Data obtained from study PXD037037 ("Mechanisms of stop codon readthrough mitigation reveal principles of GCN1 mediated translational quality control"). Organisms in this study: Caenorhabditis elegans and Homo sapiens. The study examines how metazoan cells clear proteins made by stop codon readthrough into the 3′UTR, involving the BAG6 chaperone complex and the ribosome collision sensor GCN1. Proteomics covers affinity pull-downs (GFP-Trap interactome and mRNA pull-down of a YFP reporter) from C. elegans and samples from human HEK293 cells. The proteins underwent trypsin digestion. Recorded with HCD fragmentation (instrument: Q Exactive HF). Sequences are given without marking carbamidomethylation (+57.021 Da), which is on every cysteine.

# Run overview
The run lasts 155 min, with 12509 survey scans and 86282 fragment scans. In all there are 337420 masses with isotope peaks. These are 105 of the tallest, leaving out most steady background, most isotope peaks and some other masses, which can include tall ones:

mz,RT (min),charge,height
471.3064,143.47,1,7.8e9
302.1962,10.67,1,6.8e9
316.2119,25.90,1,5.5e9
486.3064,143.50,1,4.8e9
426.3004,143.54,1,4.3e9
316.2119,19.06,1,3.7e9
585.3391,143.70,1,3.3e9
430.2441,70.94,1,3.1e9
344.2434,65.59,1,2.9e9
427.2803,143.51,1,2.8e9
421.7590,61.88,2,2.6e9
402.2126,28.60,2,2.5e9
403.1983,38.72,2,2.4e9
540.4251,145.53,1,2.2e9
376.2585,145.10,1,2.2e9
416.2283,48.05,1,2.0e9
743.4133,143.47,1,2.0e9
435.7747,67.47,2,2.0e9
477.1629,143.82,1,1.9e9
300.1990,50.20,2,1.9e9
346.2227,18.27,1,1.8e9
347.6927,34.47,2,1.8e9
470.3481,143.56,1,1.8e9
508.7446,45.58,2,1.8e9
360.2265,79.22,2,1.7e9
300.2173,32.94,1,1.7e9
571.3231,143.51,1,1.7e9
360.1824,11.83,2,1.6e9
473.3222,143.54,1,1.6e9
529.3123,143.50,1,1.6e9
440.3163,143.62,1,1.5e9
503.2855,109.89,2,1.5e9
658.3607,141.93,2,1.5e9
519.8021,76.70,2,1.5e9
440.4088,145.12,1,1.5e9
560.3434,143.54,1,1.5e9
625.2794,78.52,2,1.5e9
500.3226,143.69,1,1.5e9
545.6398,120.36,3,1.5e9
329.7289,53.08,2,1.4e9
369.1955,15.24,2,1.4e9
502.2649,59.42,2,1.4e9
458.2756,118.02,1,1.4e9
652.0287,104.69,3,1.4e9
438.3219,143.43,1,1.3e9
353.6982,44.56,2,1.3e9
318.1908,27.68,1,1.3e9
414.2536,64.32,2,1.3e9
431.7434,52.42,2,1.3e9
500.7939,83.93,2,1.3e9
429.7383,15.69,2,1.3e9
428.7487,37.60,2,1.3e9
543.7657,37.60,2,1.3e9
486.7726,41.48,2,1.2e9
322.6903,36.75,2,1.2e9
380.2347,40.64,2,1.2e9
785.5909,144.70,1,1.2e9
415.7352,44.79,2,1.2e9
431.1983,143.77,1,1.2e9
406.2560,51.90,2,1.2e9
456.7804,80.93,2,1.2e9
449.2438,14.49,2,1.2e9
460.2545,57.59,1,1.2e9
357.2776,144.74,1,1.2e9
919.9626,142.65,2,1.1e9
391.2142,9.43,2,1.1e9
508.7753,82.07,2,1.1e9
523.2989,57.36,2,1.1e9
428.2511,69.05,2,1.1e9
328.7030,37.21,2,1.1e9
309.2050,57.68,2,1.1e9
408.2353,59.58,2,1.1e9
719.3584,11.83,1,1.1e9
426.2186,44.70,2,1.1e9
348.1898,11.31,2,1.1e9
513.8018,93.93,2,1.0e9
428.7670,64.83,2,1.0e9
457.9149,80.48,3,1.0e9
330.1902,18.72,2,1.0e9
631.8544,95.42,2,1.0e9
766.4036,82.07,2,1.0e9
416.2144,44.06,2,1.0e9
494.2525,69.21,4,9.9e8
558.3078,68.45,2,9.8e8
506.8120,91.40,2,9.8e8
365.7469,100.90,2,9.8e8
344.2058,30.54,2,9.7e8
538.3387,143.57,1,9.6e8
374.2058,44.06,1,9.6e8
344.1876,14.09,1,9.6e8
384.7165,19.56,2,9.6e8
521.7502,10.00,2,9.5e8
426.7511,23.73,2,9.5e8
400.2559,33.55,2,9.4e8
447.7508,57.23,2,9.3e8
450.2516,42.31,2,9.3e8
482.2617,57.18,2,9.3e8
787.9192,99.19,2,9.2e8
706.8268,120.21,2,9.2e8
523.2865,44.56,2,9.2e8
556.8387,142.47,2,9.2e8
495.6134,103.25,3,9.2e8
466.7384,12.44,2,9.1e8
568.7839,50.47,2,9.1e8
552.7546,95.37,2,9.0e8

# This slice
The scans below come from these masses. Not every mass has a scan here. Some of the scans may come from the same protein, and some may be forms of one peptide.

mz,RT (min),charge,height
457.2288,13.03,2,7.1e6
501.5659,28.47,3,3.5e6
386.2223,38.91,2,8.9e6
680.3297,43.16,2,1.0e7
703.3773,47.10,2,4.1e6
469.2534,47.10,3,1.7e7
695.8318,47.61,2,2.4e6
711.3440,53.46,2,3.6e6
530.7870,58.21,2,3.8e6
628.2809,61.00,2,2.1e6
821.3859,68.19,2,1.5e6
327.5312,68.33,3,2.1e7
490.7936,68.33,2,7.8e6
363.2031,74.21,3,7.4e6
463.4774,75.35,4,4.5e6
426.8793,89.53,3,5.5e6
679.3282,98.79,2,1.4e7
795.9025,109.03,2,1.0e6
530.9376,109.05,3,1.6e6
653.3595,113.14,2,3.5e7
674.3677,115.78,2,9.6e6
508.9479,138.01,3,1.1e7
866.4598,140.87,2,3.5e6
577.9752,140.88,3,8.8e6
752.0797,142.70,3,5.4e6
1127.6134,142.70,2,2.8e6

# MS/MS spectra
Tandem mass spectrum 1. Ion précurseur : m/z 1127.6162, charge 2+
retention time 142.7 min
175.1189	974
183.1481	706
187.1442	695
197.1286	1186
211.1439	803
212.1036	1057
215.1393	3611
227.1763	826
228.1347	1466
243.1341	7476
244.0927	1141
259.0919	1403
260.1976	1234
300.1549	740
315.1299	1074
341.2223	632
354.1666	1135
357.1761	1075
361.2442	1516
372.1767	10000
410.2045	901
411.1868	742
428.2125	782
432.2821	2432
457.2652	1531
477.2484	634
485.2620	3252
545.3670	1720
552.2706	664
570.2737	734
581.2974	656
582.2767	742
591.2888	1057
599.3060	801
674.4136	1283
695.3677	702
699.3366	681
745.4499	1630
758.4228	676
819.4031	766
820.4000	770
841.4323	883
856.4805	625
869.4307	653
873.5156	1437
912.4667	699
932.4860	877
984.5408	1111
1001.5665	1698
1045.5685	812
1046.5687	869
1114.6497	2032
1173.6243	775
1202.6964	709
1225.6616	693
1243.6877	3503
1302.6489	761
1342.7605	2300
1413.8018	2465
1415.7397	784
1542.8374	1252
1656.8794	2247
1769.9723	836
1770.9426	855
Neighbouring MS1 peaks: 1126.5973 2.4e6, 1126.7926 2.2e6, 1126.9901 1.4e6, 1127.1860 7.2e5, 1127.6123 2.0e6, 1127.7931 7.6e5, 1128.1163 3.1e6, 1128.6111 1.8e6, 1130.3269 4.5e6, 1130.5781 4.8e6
Ion assignments:
- y(2), 260.1976
- y(3), 361.2442
- y(4), 432.2821
- y(5), 545.3670
- y(6), 674.4136
- y(7), 745.4499
- y(8), 873.5156
- y(9), 1001.5665
- y(10), 1114.6497
- y(11), 1243.6877
- y(12), 1342.7605
- y(13), 1413.8018
- y(14), 1542.8374
- y(15), 1656.8794
- y(16), 1769.9723
- b(2), 243.1341
- b(3), 372.1767
- b(4), 485.2620
- b(7), 841.4323
- b(8), 912.4667
- y(8)-17, 856.4805
- y(9)-17, 984.5408
- b(3)-18, 354.1666
- b(6)-17, 695.3677
- a(2), 215.1393
- a(4), 457.2652
- internal IL, 227.1763
- internal LN, 228.1347
- internal NE, 244.0927
- internal EE, 259.0919
- internal EAV, 300.1549
- internal NEA, 315.1299
- internal LNE, 357.1761
- internal LNEA, 428.2125
Top candidate: LEEILNEAVELQQAEIATLK (prob. 99%)

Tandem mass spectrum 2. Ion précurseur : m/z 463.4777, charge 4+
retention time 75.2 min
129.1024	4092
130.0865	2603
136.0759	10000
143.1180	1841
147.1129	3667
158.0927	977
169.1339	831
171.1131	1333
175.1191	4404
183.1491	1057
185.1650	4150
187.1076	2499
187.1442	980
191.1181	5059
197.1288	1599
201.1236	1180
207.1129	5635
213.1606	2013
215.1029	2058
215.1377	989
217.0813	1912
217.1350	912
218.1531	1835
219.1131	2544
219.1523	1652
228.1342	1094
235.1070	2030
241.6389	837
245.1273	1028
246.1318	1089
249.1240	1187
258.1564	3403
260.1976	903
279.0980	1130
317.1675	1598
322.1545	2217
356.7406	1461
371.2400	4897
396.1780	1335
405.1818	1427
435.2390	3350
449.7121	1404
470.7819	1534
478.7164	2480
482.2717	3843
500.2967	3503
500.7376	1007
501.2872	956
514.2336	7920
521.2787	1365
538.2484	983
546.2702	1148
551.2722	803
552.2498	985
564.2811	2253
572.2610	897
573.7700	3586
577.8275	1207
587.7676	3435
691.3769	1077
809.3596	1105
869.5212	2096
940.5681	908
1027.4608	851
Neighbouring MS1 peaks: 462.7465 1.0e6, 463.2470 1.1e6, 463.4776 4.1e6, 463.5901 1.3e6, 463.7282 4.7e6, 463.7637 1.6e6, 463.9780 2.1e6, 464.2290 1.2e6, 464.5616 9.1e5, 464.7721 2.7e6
Ion assignments:
- y(1), 175.1191
- y(2), 322.1545
- y(3), 435.2390
- y(4), 564.2811
- b(2), 219.1131
- b(7)^2, 449.7121
- b(8), 1027.4608
- b(8)^2, 514.2336
- b(9)^2, 587.7676
- y(1)-17, 158.0927
- y(2)-64, 258.1564
- y(3)-64, 371.2400
- y(4)-18, 546.2702
- a(2), 191.1181
- internal EHRQ, 551.2722
- internal EEHR, 552.2498
Top candidate: AFEEHRQEFIELM(ox)R (prob. 99%)

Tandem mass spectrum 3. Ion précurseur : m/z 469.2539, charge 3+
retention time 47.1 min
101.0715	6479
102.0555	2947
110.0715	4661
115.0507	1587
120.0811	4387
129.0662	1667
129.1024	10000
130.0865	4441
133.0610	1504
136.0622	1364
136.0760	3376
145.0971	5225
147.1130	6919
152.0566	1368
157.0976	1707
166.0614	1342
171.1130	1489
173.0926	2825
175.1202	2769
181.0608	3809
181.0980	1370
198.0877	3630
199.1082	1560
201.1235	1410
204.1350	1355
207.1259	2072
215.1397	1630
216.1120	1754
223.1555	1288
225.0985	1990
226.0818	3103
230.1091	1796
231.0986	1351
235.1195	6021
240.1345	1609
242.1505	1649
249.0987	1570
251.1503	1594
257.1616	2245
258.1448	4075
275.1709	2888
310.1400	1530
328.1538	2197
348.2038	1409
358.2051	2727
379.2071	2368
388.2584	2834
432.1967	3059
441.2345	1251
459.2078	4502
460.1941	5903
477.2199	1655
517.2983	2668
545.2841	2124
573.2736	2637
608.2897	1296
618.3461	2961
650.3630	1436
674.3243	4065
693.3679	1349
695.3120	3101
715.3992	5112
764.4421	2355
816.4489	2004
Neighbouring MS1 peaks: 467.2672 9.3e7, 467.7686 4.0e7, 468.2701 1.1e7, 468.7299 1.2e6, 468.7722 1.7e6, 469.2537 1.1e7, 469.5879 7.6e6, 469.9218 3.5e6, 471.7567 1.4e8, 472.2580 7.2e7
Ion assignments:
- y(1), 147.1130
- y(2), 275.1709
- y(3), 388.2584
- y(4), 517.2983
- y(5), 618.3461
- y(6), 715.3992
- y(6)^2, 358.2051
- y(7), 816.4489
- b(4), 477.2199
- y(1)-18, 129.1024
- y(1)-17, 130.0865
- y(2)-18, 257.1616
- y(2)-17, 258.1448
- b(2)-18, 225.0985
- b(2)-17, 226.0818
- b(4)-18, 459.2078
- b(4)-17, 460.1941
- b(4)-18^2, 230.1091
- b(5)-17, 573.2736
- b(6)-17, 674.3243
- a(1), 101.0715
- internal TP-28, 171.1130
- internal TP-18, 181.0980
- internal TP, 199.1082
- internal PH-28, 207.1259
- internal IT, 215.1397
- internal HI-28, 223.1555
- internal TE, 231.0986
- internal PH, 235.1195
- internal LQ, 242.1505
- internal HI, 251.1503
- internal PHI, 348.2038
- internal PTEL, 441.2345
- Imm-E, 102.0555
- Imm-H, 110.0715
Top candidate: QNPHITPTELQK (prob. 99%)

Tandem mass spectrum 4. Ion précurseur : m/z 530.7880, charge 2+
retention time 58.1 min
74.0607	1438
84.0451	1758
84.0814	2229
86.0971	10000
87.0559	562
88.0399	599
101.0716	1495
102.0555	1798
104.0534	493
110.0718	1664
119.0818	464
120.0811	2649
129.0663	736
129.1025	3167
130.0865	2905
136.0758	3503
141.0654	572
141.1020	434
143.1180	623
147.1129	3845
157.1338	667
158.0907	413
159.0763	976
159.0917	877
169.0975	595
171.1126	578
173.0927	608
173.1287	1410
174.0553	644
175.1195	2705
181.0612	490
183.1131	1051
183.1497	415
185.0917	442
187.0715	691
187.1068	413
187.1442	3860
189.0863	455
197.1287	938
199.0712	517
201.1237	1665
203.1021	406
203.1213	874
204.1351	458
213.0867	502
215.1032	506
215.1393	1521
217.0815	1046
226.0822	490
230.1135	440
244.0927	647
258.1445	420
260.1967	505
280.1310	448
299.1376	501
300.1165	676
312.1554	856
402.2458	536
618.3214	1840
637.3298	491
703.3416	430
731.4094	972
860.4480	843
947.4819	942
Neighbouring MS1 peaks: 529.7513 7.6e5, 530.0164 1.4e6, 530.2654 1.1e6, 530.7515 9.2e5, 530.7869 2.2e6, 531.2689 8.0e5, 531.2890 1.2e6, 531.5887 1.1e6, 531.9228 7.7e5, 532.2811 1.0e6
Ion assignments:
- y(1), 175.1195
- y(3), 402.2458
- y(5), 618.3214
- y(6), 731.4094
- y(7), 860.4480
- y(8), 947.4819
- b(2), 201.1237
- y(1)-17, 158.0907
- b(2)-18, 183.1131
- b(3)-18, 312.1554
- a(2), 173.1287
- Imm-E-18, 84.0451
- Imm-L/I, 86.0971
- Imm-N, 87.0559
- Imm-E, 102.0555
Top candidate: LSEISENIR (prob. 99%)

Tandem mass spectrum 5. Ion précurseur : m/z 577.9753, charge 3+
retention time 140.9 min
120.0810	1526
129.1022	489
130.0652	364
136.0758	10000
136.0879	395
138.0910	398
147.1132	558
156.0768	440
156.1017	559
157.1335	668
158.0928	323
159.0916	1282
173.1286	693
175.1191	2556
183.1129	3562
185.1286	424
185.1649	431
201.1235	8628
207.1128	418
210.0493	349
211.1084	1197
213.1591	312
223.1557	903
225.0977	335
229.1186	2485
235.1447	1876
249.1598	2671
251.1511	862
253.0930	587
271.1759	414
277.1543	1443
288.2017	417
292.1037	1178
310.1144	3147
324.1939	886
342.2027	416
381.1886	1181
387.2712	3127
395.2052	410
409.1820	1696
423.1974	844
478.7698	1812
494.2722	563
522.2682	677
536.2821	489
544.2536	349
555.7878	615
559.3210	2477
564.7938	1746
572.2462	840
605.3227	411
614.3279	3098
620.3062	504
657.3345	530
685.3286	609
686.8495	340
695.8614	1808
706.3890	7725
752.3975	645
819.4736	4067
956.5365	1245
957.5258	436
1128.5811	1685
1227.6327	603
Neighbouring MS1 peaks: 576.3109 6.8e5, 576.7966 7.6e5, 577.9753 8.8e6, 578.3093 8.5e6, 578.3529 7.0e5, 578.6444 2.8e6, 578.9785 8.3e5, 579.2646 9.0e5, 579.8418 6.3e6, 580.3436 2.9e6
Ion assignments:
- y(1), 175.1191
- y(2), 288.2017
- y(3), 387.2712
- y(5), 559.3210
- y(6), 706.3890
- y(7), 819.4736
- y(8), 956.5365
- y(8)^2, 478.7698
- y(9)^2, 536.2821
- y(10), 1128.5811
- y(10)^2, 564.7938
- y(11)^2, 614.3279
- y(12)^2, 695.8614
- y(13)^2, 752.3975
- b(2), 229.1186
- b(3), 342.2027
- y(1)-17, 158.0928
- y(2)-17, 271.1759
- y(10)-18^2, 555.7878
- y(11)-18^2, 605.3227
- y(12)-18^2, 686.8495
- b(2)-18, 211.1084
- b(3)-18, 324.1939
- a(2), 201.1235
- internal VL-28, 185.1649
- internal VL, 213.1591
- internal HI-28, 223.1557
- internal DH-28, 225.0977
- internal LY-28, 249.1598
- internal HI, 251.1511
- internal DH, 253.0930
- internal LY, 277.1543
- internal GDH, 310.1144
- internal VGDH, 409.1820
- internal GDHI, 423.1974
- Imm-F, 120.0810
- Imm-Y, 136.0758
Top candidate: EVLYVGDHIFGDVLR (prob. 99%)

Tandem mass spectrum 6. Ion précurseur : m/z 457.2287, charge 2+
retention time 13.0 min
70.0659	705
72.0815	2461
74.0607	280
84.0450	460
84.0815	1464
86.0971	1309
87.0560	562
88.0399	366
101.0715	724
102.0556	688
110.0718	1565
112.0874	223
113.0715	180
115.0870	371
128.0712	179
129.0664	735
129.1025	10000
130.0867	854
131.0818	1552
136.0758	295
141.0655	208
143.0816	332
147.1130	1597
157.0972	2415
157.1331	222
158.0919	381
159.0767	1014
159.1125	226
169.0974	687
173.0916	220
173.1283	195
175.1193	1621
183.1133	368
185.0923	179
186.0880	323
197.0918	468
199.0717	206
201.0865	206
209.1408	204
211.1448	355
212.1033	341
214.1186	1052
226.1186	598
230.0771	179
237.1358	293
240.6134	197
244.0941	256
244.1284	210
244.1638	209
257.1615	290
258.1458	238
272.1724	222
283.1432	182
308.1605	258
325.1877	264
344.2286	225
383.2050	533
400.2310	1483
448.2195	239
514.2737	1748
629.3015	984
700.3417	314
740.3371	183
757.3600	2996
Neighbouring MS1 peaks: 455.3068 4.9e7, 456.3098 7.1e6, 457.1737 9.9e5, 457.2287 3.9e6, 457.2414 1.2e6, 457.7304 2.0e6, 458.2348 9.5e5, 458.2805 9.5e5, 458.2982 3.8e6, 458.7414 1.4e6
Ion assignments:
- y(1), 175.1193
- y(3), 400.2310
- y(4), 514.2737
- y(5), 629.3015
- y(6), 700.3417
- y(7), 757.3600
- b(2), 157.0972
- b(3), 214.1186
- y(1)-17, 158.0919
- y(3)-17, 383.2050
- y(7)-17, 740.3371
- a(2), 129.1025
- p-18^2, 448.2195
- internal GA, 129.0664
- internal NP, 212.1033
- internal PQ, 226.1186
- internal DN, 230.0771
- internal GAD, 244.0941
- Imm-P, 70.0659
- Imm-V, 72.0815
- Imm-Q-17, 84.0450
- Imm-N, 87.0560
- Imm-D, 88.0399
- Imm-Q, 101.0715
- Imm-R-17, 112.0874
Top candidate: GVGADNPQR (prob. 99%)

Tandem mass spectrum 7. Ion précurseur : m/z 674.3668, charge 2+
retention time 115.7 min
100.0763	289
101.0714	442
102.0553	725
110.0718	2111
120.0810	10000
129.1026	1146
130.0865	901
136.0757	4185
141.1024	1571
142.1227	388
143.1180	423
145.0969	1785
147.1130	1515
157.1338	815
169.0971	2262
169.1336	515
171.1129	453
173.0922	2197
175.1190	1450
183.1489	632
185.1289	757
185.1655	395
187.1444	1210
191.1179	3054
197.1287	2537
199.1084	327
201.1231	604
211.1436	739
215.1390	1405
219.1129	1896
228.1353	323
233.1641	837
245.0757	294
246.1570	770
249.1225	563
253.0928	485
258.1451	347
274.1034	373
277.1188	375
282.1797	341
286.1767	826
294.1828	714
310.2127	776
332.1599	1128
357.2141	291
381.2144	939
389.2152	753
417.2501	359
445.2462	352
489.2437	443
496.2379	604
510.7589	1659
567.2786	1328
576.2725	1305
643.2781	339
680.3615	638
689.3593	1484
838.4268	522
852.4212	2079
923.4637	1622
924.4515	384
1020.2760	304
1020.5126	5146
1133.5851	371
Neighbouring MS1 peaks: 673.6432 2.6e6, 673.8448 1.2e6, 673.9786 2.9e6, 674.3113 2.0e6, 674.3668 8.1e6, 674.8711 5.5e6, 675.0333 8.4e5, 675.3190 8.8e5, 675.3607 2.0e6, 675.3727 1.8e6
Ion assignments:
- y(1), 175.1190
- y(2), 246.1570
- y(4), 489.2437
- y(5), 576.2725
- y(6), 689.3593
- y(7), 852.4212
- y(8), 923.4637
- y(9), 1020.5126
- y(9)^2, 510.7589
- y(10), 1133.5851
- b(2), 215.1390
- b(2)-18, 197.1287
- b(3)-18, 310.2127
- a(2), 187.1444
- internal LPA, 282.1797
- internal PAY, 332.1599
- internal LPAY, 445.2462
- Imm-E, 102.0553
- Imm-Y, 136.0757
Top candidate: LTLPAYLSNEAR (prob. 99%)
Likely interfering peptide: FAEPTHDGYYSAIADSFK (3+), giving y(1) 147.1130, b(2) 219.1129, y(2) 294.1828, y(3) 381.2144, y(4) 496.2379, y(5) 567.2786, y(6) 680.3615, y(8) 838.4268

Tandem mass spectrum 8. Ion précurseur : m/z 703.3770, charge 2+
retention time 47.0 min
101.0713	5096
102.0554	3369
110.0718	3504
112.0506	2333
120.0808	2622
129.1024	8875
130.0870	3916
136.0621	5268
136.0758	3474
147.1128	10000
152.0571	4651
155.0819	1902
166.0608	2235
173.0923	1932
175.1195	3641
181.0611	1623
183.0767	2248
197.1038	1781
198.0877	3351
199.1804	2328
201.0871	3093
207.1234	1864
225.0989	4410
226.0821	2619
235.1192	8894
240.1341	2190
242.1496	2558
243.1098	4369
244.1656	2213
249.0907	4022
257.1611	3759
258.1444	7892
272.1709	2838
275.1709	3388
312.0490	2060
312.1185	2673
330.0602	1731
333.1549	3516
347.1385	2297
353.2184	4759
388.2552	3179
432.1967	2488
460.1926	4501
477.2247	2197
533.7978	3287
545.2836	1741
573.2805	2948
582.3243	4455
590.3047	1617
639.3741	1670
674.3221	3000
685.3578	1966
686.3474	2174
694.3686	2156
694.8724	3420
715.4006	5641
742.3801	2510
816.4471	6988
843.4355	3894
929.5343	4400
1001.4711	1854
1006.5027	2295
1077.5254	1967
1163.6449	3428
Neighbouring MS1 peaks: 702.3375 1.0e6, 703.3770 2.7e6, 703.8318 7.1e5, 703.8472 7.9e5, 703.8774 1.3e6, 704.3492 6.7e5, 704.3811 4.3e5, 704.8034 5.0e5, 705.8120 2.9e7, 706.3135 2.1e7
Same neutral mass as scan 3, in a different charge state and at about the same time. Recurring here: that scan's b(4), y(1), y(2), y(3), y(6) and y(7).
Ion assignments:
- y(1), 147.1128
- y(2), 275.1709
- y(3), 388.2552
- y(6), 715.4006
- y(7), 816.4471
- y(8), 929.5343
- y(9)^2, 533.7978
- y(10), 1163.6449
- y(10)^2, 582.3243
- b(2), 243.1098
- b(4), 477.2247
- b(5), 590.3047
- y(1)-18, 129.1024
- y(1)-17, 130.0870
- y(2)-18, 257.1611
- y(2)-17, 258.1444
- b(2)-18, 225.0989
- b(2)-17, 226.0821
- b(4)-17, 460.1926
- b(5)-17, 573.2805
- b(6)-17, 674.3221
- b(9)-17, 1001.4711
- a(1), 101.0713
- p-18^2, 694.3686
- internal PH-28, 207.1234
- internal PH, 235.1192
- internal LQ, 242.1496
- Imm-E, 102.0554
- Imm-H, 110.0718
- p-18^2 iso1, 694.8724
Top candidate: QNPHITPTELQK (prob. 99%)

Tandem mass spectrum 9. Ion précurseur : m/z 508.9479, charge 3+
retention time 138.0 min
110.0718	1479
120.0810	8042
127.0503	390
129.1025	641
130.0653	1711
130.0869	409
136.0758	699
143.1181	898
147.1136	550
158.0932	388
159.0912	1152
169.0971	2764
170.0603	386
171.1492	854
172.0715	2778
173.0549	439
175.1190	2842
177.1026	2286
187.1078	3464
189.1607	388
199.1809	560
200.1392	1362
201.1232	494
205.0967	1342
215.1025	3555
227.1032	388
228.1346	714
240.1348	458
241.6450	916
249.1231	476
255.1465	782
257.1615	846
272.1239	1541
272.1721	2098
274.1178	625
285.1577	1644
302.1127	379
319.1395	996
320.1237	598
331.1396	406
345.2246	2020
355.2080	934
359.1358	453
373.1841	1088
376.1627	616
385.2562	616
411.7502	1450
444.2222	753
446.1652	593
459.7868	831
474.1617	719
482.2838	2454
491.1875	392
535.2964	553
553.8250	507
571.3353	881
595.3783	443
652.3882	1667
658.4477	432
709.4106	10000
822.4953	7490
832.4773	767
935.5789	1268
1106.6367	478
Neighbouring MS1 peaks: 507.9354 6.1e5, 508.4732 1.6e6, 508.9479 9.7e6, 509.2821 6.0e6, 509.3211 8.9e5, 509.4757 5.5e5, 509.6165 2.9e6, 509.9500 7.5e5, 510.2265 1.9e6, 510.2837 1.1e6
Ion assignments:
- y(1), 175.1190
- y(3), 345.2246
- y(4), 482.2838
- y(4)^2, 241.6450
- y(6), 652.3882
- y(7), 709.4106
- y(7)^2, 355.2080
- y(8), 822.4953
- y(8)^2, 411.7502
- y(9), 935.5789
- y(11), 1106.6367
- y(11)^2, 553.8250
- b(2), 215.1025
- b(3), 272.1239
- y(1)-17, 158.0932
- a(2), 187.1078
- internal GN, 172.0715
- internal DG, 173.0549
- internal GF-28, 177.1026
- internal NI-28, 200.1392
- internal GF, 205.0967
- internal NI, 228.1346
- internal GNI, 285.1577
- internal FGN, 319.1395
- internal DGF, 320.1237
- internal GFGN, 376.1627
- Imm-H, 110.0718
- Imm-F, 120.0810
Top candidate: VDGFGNILGGIHGLR (prob. 99%)

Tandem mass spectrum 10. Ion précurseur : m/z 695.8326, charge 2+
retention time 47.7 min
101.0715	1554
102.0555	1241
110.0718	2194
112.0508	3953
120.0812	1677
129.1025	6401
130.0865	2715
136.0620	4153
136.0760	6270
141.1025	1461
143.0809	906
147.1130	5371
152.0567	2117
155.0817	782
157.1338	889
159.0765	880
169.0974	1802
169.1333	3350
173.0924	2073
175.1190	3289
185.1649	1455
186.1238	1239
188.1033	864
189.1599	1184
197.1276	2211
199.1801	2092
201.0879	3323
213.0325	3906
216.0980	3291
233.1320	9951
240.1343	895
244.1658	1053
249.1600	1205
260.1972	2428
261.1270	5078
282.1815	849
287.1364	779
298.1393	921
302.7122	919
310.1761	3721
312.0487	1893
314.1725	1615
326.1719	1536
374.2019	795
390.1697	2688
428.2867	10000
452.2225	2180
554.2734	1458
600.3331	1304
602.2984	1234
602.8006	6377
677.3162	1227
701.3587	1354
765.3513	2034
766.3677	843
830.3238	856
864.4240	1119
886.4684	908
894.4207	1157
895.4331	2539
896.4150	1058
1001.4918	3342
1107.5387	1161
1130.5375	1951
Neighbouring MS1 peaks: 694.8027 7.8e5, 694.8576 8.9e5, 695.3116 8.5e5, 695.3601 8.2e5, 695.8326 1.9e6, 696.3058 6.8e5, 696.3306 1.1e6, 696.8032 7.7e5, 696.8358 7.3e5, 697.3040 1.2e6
Ion assignments:
- y(1), 147.1130
- y(2), 260.1972
- y(4), 428.2867
- y(6), 600.3331
- y(9), 886.4684
- y(10), 1001.4918
- y(11), 1130.5375
- b(2), 261.1270
- b(3), 390.1697
- y(1)-18, 129.1025
- y(1)-17, 130.0865
- b(2)-64, 197.1276
- b(3)-64, 326.1719
- a(2), 233.1320
- internal PAL, 282.1815
- internal GTQ, 287.1364
- Imm-Q, 101.0715
- Imm-E, 102.0555
Top candidate: M(ox)LEN(deam)GTQGDPALK (prob. 98%)

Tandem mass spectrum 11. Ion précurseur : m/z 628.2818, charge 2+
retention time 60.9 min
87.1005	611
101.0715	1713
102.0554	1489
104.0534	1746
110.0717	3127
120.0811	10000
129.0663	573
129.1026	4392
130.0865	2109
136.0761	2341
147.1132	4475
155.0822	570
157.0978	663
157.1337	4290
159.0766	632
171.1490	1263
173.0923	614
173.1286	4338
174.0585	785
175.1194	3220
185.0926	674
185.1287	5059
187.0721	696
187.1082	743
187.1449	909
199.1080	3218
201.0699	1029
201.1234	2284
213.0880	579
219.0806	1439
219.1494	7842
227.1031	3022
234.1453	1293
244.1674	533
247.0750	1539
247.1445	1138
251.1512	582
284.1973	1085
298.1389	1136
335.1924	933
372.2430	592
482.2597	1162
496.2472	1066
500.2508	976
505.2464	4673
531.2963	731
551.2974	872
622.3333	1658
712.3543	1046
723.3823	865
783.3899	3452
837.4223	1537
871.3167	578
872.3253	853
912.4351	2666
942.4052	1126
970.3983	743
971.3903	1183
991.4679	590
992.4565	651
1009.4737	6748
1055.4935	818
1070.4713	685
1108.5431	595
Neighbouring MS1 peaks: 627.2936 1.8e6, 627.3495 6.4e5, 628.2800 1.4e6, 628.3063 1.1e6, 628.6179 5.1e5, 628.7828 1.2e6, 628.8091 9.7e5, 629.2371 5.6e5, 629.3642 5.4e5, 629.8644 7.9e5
Ion assignments:
- y(1), 147.1132
- y(2), 234.1453
- y(3), 335.1924
- y(4), 482.2597
- y(6), 712.3543
- y(7), 783.3899
- y(8), 912.4351
- y(9)^2, 505.2464
- b(2), 247.0750
- y(1)-18, 129.1026
- y(1)-17, 130.0865
- y(9)-18, 991.4679
- y(9)-17, 992.4565
- a(2), 219.0806
- internal PEA, 298.1389
- Imm-E, 102.0554
- Imm-M, 104.0534
- Imm-F, 120.0811
Top candidate: MDPEATEFTSK (prob. 99%)
Likely interfering peptide: FVGDNTAYNVR (2+), giving y(1) 175.1194, b(2) 247.1445, y(4) 551.2974, y(5) 622.3333, y(6) 723.3823, y(7) 837.4223, y(9) 1009.4737, y(10) 1108.5431

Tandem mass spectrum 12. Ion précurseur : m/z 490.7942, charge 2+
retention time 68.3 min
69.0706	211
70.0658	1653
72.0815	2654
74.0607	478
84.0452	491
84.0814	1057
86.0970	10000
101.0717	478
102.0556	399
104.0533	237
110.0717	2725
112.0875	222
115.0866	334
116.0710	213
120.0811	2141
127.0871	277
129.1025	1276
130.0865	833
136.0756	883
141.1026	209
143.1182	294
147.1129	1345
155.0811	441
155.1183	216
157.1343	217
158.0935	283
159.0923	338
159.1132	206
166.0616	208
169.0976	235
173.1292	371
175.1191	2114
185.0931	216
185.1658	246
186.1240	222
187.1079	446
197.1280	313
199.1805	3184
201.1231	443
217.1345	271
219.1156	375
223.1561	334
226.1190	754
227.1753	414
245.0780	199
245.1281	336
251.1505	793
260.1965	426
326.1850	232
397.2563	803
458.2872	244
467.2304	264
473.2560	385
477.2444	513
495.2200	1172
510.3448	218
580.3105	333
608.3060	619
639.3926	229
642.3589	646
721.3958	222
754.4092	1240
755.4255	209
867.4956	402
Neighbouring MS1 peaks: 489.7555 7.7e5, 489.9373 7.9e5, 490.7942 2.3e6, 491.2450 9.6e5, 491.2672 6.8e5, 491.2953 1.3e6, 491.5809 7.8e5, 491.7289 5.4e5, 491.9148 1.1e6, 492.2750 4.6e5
Ion assignments:
- y(1), 147.1129
- y(2), 260.1965
- y(3), 397.2563
- y(4), 510.3448
- y(6), 754.4092
- y(7), 867.4956
- b(2), 227.1753
- b(6), 721.3958
- y(1)-18, 129.1025
- y(1)-17, 130.0865
- a(2), 199.1805
- internal IH-28, 223.1561
- internal DE, 245.0780
- internal IH, 251.1505
- internal DEIH, 495.2200
- Imm-E-18, 84.0452
- Imm-K-17, 84.0814
- Imm-L/I, 86.0970
- Imm-E, 102.0556
- Imm-H, 110.0717
Top candidate: IIDEIHLK (prob. 99%)

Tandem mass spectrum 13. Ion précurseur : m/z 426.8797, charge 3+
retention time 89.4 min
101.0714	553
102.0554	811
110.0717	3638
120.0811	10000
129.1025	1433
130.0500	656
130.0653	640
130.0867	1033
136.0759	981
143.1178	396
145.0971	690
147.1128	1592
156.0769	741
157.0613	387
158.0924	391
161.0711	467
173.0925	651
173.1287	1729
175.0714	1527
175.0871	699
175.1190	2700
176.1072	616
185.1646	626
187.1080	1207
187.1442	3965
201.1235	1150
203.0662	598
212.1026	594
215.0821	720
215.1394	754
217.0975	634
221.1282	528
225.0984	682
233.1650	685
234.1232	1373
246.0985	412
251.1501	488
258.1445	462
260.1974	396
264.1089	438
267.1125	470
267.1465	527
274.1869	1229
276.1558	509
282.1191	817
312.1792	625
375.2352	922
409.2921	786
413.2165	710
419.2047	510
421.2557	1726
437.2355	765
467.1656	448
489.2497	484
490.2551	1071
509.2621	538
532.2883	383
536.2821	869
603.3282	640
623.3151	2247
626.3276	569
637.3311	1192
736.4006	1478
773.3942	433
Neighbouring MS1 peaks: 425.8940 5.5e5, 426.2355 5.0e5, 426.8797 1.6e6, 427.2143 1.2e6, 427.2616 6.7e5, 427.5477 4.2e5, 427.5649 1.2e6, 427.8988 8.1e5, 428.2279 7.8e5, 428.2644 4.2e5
Ion assignments:
- y(1), 175.1190
- y(2), 274.1869
- y(3), 421.2557
- y(4), 536.2821
- y(5), 623.3151
- y(6), 736.4006
- y(7)^2, 437.2355
- y(9)^2, 509.2621
- y(1)-17, 158.0924
- a(2), 234.1232
- internal GSH-18, 264.1089
- internal GSH, 282.1191
- Imm-H, 110.0717
- Imm-F, 120.0811
Top candidate: NFGSHLSDFVR (prob. 99%)

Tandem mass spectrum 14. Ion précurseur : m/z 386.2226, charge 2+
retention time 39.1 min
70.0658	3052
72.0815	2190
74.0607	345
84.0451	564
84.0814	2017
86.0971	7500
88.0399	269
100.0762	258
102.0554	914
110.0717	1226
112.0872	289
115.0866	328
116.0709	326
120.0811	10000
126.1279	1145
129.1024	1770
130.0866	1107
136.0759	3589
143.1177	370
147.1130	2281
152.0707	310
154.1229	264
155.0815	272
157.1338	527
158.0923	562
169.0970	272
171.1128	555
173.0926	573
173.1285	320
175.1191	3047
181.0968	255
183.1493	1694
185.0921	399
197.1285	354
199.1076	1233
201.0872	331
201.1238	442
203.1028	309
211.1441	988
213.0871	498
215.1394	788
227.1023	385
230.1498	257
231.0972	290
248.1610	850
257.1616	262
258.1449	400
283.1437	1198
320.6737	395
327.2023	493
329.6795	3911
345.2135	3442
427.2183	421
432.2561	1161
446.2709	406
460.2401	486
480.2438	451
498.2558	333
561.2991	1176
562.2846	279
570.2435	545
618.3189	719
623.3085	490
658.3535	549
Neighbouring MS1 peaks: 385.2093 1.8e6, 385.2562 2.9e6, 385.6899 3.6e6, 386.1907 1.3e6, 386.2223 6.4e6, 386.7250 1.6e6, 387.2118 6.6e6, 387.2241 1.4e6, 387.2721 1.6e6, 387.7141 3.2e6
Ion assignments:
- y(1), 175.1191
- y(4), 446.2709
- y(5), 561.2991
- y(6), 658.3535
- y(6)^2, 329.6795
- b(2), 211.1441
- y(1)-17, 158.0923
- y(6)-18^2, 320.6737
- a(2), 183.1493
- Imm-P, 70.0658
- Imm-T, 74.0607
- Imm-L/I, 86.0971
- Imm-D, 88.0399
- Imm-R-17, 112.0872
Top candidate: LPDGITR (prob. 35%)

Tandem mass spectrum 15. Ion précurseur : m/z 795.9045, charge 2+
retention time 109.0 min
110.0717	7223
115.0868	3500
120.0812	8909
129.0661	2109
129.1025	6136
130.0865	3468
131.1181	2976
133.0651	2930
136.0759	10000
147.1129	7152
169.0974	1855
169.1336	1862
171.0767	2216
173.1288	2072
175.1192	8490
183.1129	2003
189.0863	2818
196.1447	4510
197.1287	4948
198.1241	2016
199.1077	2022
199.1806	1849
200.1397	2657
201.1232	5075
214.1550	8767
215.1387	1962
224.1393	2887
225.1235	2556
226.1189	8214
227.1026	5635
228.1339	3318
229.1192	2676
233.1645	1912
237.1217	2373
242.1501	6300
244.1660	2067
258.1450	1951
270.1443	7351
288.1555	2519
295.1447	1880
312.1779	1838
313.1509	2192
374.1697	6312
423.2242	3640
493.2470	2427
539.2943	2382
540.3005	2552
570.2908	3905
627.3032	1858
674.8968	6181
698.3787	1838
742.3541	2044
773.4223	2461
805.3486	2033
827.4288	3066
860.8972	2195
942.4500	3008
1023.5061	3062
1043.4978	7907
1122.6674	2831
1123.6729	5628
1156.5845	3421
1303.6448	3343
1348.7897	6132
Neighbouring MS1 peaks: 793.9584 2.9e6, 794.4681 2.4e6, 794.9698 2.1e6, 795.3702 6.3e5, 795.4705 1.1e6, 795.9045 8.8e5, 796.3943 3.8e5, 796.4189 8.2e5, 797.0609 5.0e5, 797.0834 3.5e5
Ion assignments:
- y(1), 175.1192
- y(2), 312.1779
- y(5), 698.3787
- y(6), 827.4288
- y(7), 942.4500
- y(8), 1043.4978
- y(9), 1156.5845
- y(10), 1303.6448
- b(2), 189.0863
- b(3), 288.1555
- b(2)-18, 171.0767
- b(3)-18, 270.1443
- Imm-H, 110.0717
- Imm-F, 120.0812
Top candidate: STVFLTDECILHR (prob. 99%)

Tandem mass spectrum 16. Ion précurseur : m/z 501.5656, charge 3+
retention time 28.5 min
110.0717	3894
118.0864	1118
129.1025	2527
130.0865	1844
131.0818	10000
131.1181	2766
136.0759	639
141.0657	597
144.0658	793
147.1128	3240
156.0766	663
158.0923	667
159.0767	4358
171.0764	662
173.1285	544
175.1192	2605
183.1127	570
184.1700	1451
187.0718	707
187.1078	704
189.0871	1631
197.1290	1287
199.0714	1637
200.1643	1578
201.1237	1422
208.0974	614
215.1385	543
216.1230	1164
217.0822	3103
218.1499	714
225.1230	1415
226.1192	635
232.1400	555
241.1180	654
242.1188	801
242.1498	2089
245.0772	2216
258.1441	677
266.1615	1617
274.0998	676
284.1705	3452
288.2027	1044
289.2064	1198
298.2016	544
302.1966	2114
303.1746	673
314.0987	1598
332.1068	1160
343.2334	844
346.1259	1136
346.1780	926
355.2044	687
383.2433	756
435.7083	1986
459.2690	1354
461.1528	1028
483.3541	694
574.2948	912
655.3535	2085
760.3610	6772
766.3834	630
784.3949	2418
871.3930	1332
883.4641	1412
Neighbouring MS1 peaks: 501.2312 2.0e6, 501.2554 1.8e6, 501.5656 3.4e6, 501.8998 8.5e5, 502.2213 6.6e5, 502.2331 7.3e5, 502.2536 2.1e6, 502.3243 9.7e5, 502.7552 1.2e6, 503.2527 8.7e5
Ion assignments:
- y(1), 147.1128
- y(2), 284.1705
- y(3), 383.2433
- y(6), 655.3535
- y(7), 784.3949
- y(8), 883.4641
- b(2), 159.0767
- y(1)-18, 129.1025
- y(1)-17, 130.0865
- y(2)-18, 266.1615
- y(7)-18, 766.3834
- b(2)-18, 141.0657
- a(2), 131.0818
- internal DTD-18, 314.0987
- internal DTD, 332.1068
- internal TDE, 346.1259
- internal DTDE, 461.1528
- Imm-H, 110.0717
Top candidate: SADTDEVESNAVHK picked at isotope +1 (prob. 99%)

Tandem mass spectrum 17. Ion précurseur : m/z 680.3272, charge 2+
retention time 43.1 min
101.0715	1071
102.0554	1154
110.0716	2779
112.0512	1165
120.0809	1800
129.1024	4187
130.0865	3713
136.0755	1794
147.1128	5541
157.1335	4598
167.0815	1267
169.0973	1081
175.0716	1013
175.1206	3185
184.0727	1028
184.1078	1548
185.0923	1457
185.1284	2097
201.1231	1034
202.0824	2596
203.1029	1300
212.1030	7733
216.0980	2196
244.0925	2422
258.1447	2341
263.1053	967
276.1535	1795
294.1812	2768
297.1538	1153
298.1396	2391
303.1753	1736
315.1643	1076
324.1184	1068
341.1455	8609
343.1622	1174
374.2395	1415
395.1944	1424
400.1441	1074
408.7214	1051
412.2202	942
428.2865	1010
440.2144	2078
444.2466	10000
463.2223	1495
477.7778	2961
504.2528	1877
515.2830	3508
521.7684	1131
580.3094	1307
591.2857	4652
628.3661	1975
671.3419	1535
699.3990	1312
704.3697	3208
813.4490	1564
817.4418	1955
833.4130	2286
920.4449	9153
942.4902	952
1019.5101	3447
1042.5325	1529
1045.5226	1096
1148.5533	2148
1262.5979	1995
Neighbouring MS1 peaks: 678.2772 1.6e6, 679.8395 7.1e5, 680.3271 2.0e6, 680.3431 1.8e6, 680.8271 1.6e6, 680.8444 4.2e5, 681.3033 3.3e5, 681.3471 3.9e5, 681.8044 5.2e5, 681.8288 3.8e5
Ion assignments:
- y(1), 147.1128
- y(2), 276.1535
- y(4), 444.2466
- y(5), 515.2830
- y(6), 628.3661
- y(7), 699.3990
- y(8), 813.4490
- y(9), 942.4902
- y(1)-18, 129.1024
- y(1)-17, 130.0865
- y(2)-18, 258.1447
- b(4)-18, 400.1441
- a(2), 175.0716
- internal PAE, 298.1396
- Imm-E, 102.0554
Top candidate: DSNTENALAPAEK (prob. 99%)

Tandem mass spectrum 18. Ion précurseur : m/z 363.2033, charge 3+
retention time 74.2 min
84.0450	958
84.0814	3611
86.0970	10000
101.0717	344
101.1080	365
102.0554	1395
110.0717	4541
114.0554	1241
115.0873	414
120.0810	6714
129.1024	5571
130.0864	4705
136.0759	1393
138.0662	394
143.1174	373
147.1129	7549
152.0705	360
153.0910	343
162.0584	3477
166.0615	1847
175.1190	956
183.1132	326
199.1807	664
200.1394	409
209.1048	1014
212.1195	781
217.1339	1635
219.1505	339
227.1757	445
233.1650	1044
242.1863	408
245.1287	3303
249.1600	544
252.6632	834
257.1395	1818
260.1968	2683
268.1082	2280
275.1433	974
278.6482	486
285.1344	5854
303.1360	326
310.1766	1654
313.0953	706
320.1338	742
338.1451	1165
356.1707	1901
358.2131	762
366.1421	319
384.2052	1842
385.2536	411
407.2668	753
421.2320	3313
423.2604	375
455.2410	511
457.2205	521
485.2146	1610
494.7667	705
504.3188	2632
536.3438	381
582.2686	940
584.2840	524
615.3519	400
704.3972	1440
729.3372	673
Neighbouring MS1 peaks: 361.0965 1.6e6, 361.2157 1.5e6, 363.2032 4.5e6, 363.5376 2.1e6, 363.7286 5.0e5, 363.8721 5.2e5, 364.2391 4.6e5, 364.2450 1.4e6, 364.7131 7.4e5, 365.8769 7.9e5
Ion assignments:
- y(1), 147.1129
- y(2), 260.1968
- y(3), 407.2668
- y(4), 504.3188
- y(4)^2, 252.6632
- y(6), 704.3972
- y(7)^2, 421.2320
- y(8)^2, 494.7667
- b(3), 384.2052
- b(4), 455.2410
- b(5), 584.2840
- y(1)-18, 129.1024
- y(1)-17, 130.0864
- y(2)-18, 242.1863
- y(5)-18, 615.3519
- a(2), 219.1505
- internal HA, 209.1048
- internal PF-28, 217.1339
- internal PF, 245.1287
- internal FH-28, 257.1395
- internal FH, 285.1344
- internal HAE-18, 320.1338
- internal HAE, 338.1451
- internal FHA, 356.1707
- internal PFI, 358.2131
- internal FHAE, 485.2146
- Imm-E-18, 84.0450
- Imm-K-17, 84.0814
- Imm-L/I, 86.0970
- Imm-K, 101.1080
- Imm-E, 102.0554
- Imm-H, 110.0717
- Imm-F, 120.0810
Top candidate: VFHAEPFIK (prob. 99%)

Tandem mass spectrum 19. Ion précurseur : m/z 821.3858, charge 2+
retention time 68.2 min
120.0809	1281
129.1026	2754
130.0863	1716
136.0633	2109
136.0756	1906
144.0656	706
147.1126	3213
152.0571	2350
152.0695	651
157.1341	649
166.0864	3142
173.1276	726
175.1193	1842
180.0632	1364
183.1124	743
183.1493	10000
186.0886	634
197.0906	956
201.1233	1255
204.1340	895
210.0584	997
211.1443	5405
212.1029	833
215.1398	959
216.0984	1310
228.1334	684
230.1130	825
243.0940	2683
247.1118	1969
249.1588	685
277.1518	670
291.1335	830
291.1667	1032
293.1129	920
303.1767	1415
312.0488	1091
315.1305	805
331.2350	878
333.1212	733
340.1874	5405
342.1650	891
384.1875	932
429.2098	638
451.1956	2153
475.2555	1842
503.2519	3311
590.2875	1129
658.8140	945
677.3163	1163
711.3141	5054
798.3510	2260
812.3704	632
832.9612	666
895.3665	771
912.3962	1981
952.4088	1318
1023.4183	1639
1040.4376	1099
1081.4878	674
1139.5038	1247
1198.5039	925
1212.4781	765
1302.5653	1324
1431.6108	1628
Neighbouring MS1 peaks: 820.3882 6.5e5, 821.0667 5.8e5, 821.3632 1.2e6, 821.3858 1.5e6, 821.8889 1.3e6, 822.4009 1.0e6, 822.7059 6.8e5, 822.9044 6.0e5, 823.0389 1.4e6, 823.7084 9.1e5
Ion assignments:
- y(1), 147.1126
- y(2), 204.1340
- y(3), 291.1667
- y(4), 451.1956
- y(6), 711.3141
- y(7), 798.3510
- y(8), 912.3962
- y(9), 1040.4376
- y(10), 1139.5038
- y(11), 1302.5653
- y(12), 1431.6108
- b(2), 211.1443
- b(3), 340.1874
- b(4), 503.2519
- y(1)-18, 129.1026
- y(1)-17, 130.0863
- y(8)-17, 895.3665
- y(9)-17, 1023.4183
- a(2), 183.1493
- a(4), 475.2555
- p-18^2, 812.3704
- internal VQ, 228.1334
- internal EY, 293.1129
- internal VQNS, 429.2098
- Imm-Y, 136.0756
Top candidate: PIEYVQNSPYCSGK (prob. 99%)

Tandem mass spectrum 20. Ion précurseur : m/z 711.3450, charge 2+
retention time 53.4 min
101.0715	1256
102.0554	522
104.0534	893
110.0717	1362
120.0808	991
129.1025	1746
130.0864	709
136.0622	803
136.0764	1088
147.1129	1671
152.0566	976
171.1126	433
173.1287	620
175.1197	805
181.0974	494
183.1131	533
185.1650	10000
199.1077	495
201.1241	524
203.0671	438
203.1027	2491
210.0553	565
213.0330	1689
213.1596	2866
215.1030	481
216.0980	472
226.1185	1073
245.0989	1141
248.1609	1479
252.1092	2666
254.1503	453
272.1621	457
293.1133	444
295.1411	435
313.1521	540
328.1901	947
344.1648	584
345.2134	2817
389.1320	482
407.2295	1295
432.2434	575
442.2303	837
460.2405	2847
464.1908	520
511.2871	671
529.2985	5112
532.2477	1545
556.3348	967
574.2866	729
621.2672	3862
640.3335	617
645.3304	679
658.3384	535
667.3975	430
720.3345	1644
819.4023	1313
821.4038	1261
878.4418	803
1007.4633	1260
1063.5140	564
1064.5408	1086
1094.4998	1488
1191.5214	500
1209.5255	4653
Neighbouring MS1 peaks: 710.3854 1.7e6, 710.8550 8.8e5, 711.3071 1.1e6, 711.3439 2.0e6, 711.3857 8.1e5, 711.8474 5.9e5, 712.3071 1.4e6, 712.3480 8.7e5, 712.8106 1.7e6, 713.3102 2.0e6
Ion assignments:
- y(1), 147.1129
- y(2), 248.1609
- y(3), 345.2134
- y(4), 432.2434
- y(5), 529.2985
- y(6), 658.3384
- y(7), 821.4038
- y(9), 1007.4633
- y(10), 1094.4998
- y(11), 1209.5255
- b(2), 213.1596
- b(3), 328.1901
- y(1)-18, 129.1025
- y(1)-17, 130.0864
- y(5)-18, 511.2871
- y(6)-18, 640.3335
- y(11)-18, 1191.5214
- a(2), 185.1650
- internal PT-28, 171.1126
- internal PT-18, 181.0974
- internal PT, 199.1077
- internal DS, 203.0671
- internal VD, 215.1030
- internal EY, 293.1133
- internal DSGE, 389.1320
- Imm-E, 102.0554
- Imm-Y, 136.0764
Top candidate: LVDSGEYEPSPTK (prob. 99%)

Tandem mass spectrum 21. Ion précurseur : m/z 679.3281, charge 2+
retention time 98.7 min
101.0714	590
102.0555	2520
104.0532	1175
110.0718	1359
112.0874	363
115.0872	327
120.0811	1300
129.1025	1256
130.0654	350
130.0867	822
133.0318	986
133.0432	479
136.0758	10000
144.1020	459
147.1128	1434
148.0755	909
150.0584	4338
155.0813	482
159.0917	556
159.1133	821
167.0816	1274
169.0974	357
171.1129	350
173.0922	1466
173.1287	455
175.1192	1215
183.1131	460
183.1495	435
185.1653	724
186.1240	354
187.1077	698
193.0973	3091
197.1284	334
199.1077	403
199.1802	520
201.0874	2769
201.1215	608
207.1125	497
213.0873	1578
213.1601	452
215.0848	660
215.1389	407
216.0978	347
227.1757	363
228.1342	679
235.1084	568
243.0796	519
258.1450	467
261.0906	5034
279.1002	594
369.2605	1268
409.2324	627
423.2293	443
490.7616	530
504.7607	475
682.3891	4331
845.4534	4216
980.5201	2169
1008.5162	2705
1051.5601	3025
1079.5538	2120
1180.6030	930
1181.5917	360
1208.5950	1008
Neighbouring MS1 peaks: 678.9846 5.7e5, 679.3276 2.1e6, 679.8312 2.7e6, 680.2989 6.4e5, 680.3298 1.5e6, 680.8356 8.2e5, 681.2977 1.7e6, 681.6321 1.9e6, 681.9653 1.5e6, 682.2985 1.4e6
Ion assignments:
- y(1), 150.0584
- y(2), 279.1002
- b(2), 213.1601
- b(3), 369.2605
- b(6), 682.3891
- b(7), 845.4534
- b(7)^2, 423.2293
- b(8), 1008.5162
- b(8)^2, 504.7607
- b(9), 1079.5538
- b(10), 1208.5950
- y(2)-18, 261.0906
- a(2), 185.1653
- a(8), 980.5201
- a(9), 1051.5601
- a(10), 1180.6030
- internal PT-28, 171.1129
- internal AE-28, 173.0922
- internal PT, 199.1077
- internal AE, 201.0874
- internal YA-28, 207.1125
- internal YA, 235.1084
- Imm-E, 102.0555
- Imm-M, 104.0532
- Imm-R-17, 112.0874
- Imm-Y, 136.0758
Top candidate: VLRPTDYYAEM (prob. 99%)

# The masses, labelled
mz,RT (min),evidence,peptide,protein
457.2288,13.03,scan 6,GVGADNPQR,C15H9.4
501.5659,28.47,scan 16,SADTDEVESNAVHK picked at isotope +1,C15H9.4
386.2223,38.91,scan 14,LPDGITR (only a guess),-
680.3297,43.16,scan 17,DSNTENALAPAEK,ncx-2
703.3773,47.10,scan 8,QNPHITPTELQK,ncx-2
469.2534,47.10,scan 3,QNPHITPTELQK,ncx-2
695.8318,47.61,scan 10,M(ox)LEN(deam)GTQGDPALK,ncx-2
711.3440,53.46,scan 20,LVDSGEYEPSPTK,C15H9.4
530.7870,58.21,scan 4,LSEISENIR,ctps-1
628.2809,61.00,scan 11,MDPEATEFTSK,rpa-1
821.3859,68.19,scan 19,PIEYVQNSPYCSGK,BAAT_C domain-containing protein (O01862)
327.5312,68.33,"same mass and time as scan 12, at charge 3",IIDEIHLK,BAAT_C domain-containing protein (O01862)
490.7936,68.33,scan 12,IIDEIHLK,BAAT_C domain-containing protein (O01862)
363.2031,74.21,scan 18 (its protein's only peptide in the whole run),VFHAEPFIK,cyld-1 (rests on one peptide)
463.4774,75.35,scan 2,AFEEHRQEFIELM(ox)R,ncx-2
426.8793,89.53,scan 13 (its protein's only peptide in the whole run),NFGSHLSDFVR,tsp-9 (rests on one peptide)
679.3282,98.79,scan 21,VLRPTDYYAEM,C18A3.3
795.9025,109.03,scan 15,STVFLTDECILHR,ctps-1
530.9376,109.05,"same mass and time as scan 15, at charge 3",STVFLTDECILHR,ctps-1
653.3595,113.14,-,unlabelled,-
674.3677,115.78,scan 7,LTLPAYLSNEAR,rsks-1
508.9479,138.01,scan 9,VDGFGNILGGIHGLR,ntfc-1
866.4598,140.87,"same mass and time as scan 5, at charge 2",EVLYVGDHIFGDVLR,ntfc-1
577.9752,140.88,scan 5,EVLYVGDHIFGDVLR,ntfc-1
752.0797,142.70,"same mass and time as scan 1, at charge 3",LEEILNEAVELQQAEIATLK,C15H9.4
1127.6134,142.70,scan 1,LEEILNEAVELQQAEIATLK,C15H9.4

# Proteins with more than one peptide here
- Scans 1, 6, 16 and 20: 4 peptides of Transmembrane and coiled-coil domains protein 2 (C15H9.4, Q18025). These scans cover residues 64-72, 106-118, 180-193 and 319-338 of its 467 residues.
- Scans 2, 3, 8, 10 and 17: 4 peptides of Calx-beta domain-containing protein (ncx-2, H2KYP2). These scans cover residues 265-291, 296-307 and 619-631 of its 975 residues.
- Scans 4 and 15: 2 peptides of CTP synthase (ctps-1, A0A8S4QD99). These scans cover residues 296-304 and 485-497 of its 690 residues.
- Scans 5 and 9: 2 peptides of Cytosolic purine 5'-nucleotidase (ntfc-1, Q95X21). These scans cover residues 93-107 and 317-331 of its 559 residues.
- Scans 12 and 19: 2 peptides of BAAT_C domain-containing protein (CELE_T05E7.1, O01862). These scans cover residues 112-119 and 205-218 of its 435 residues.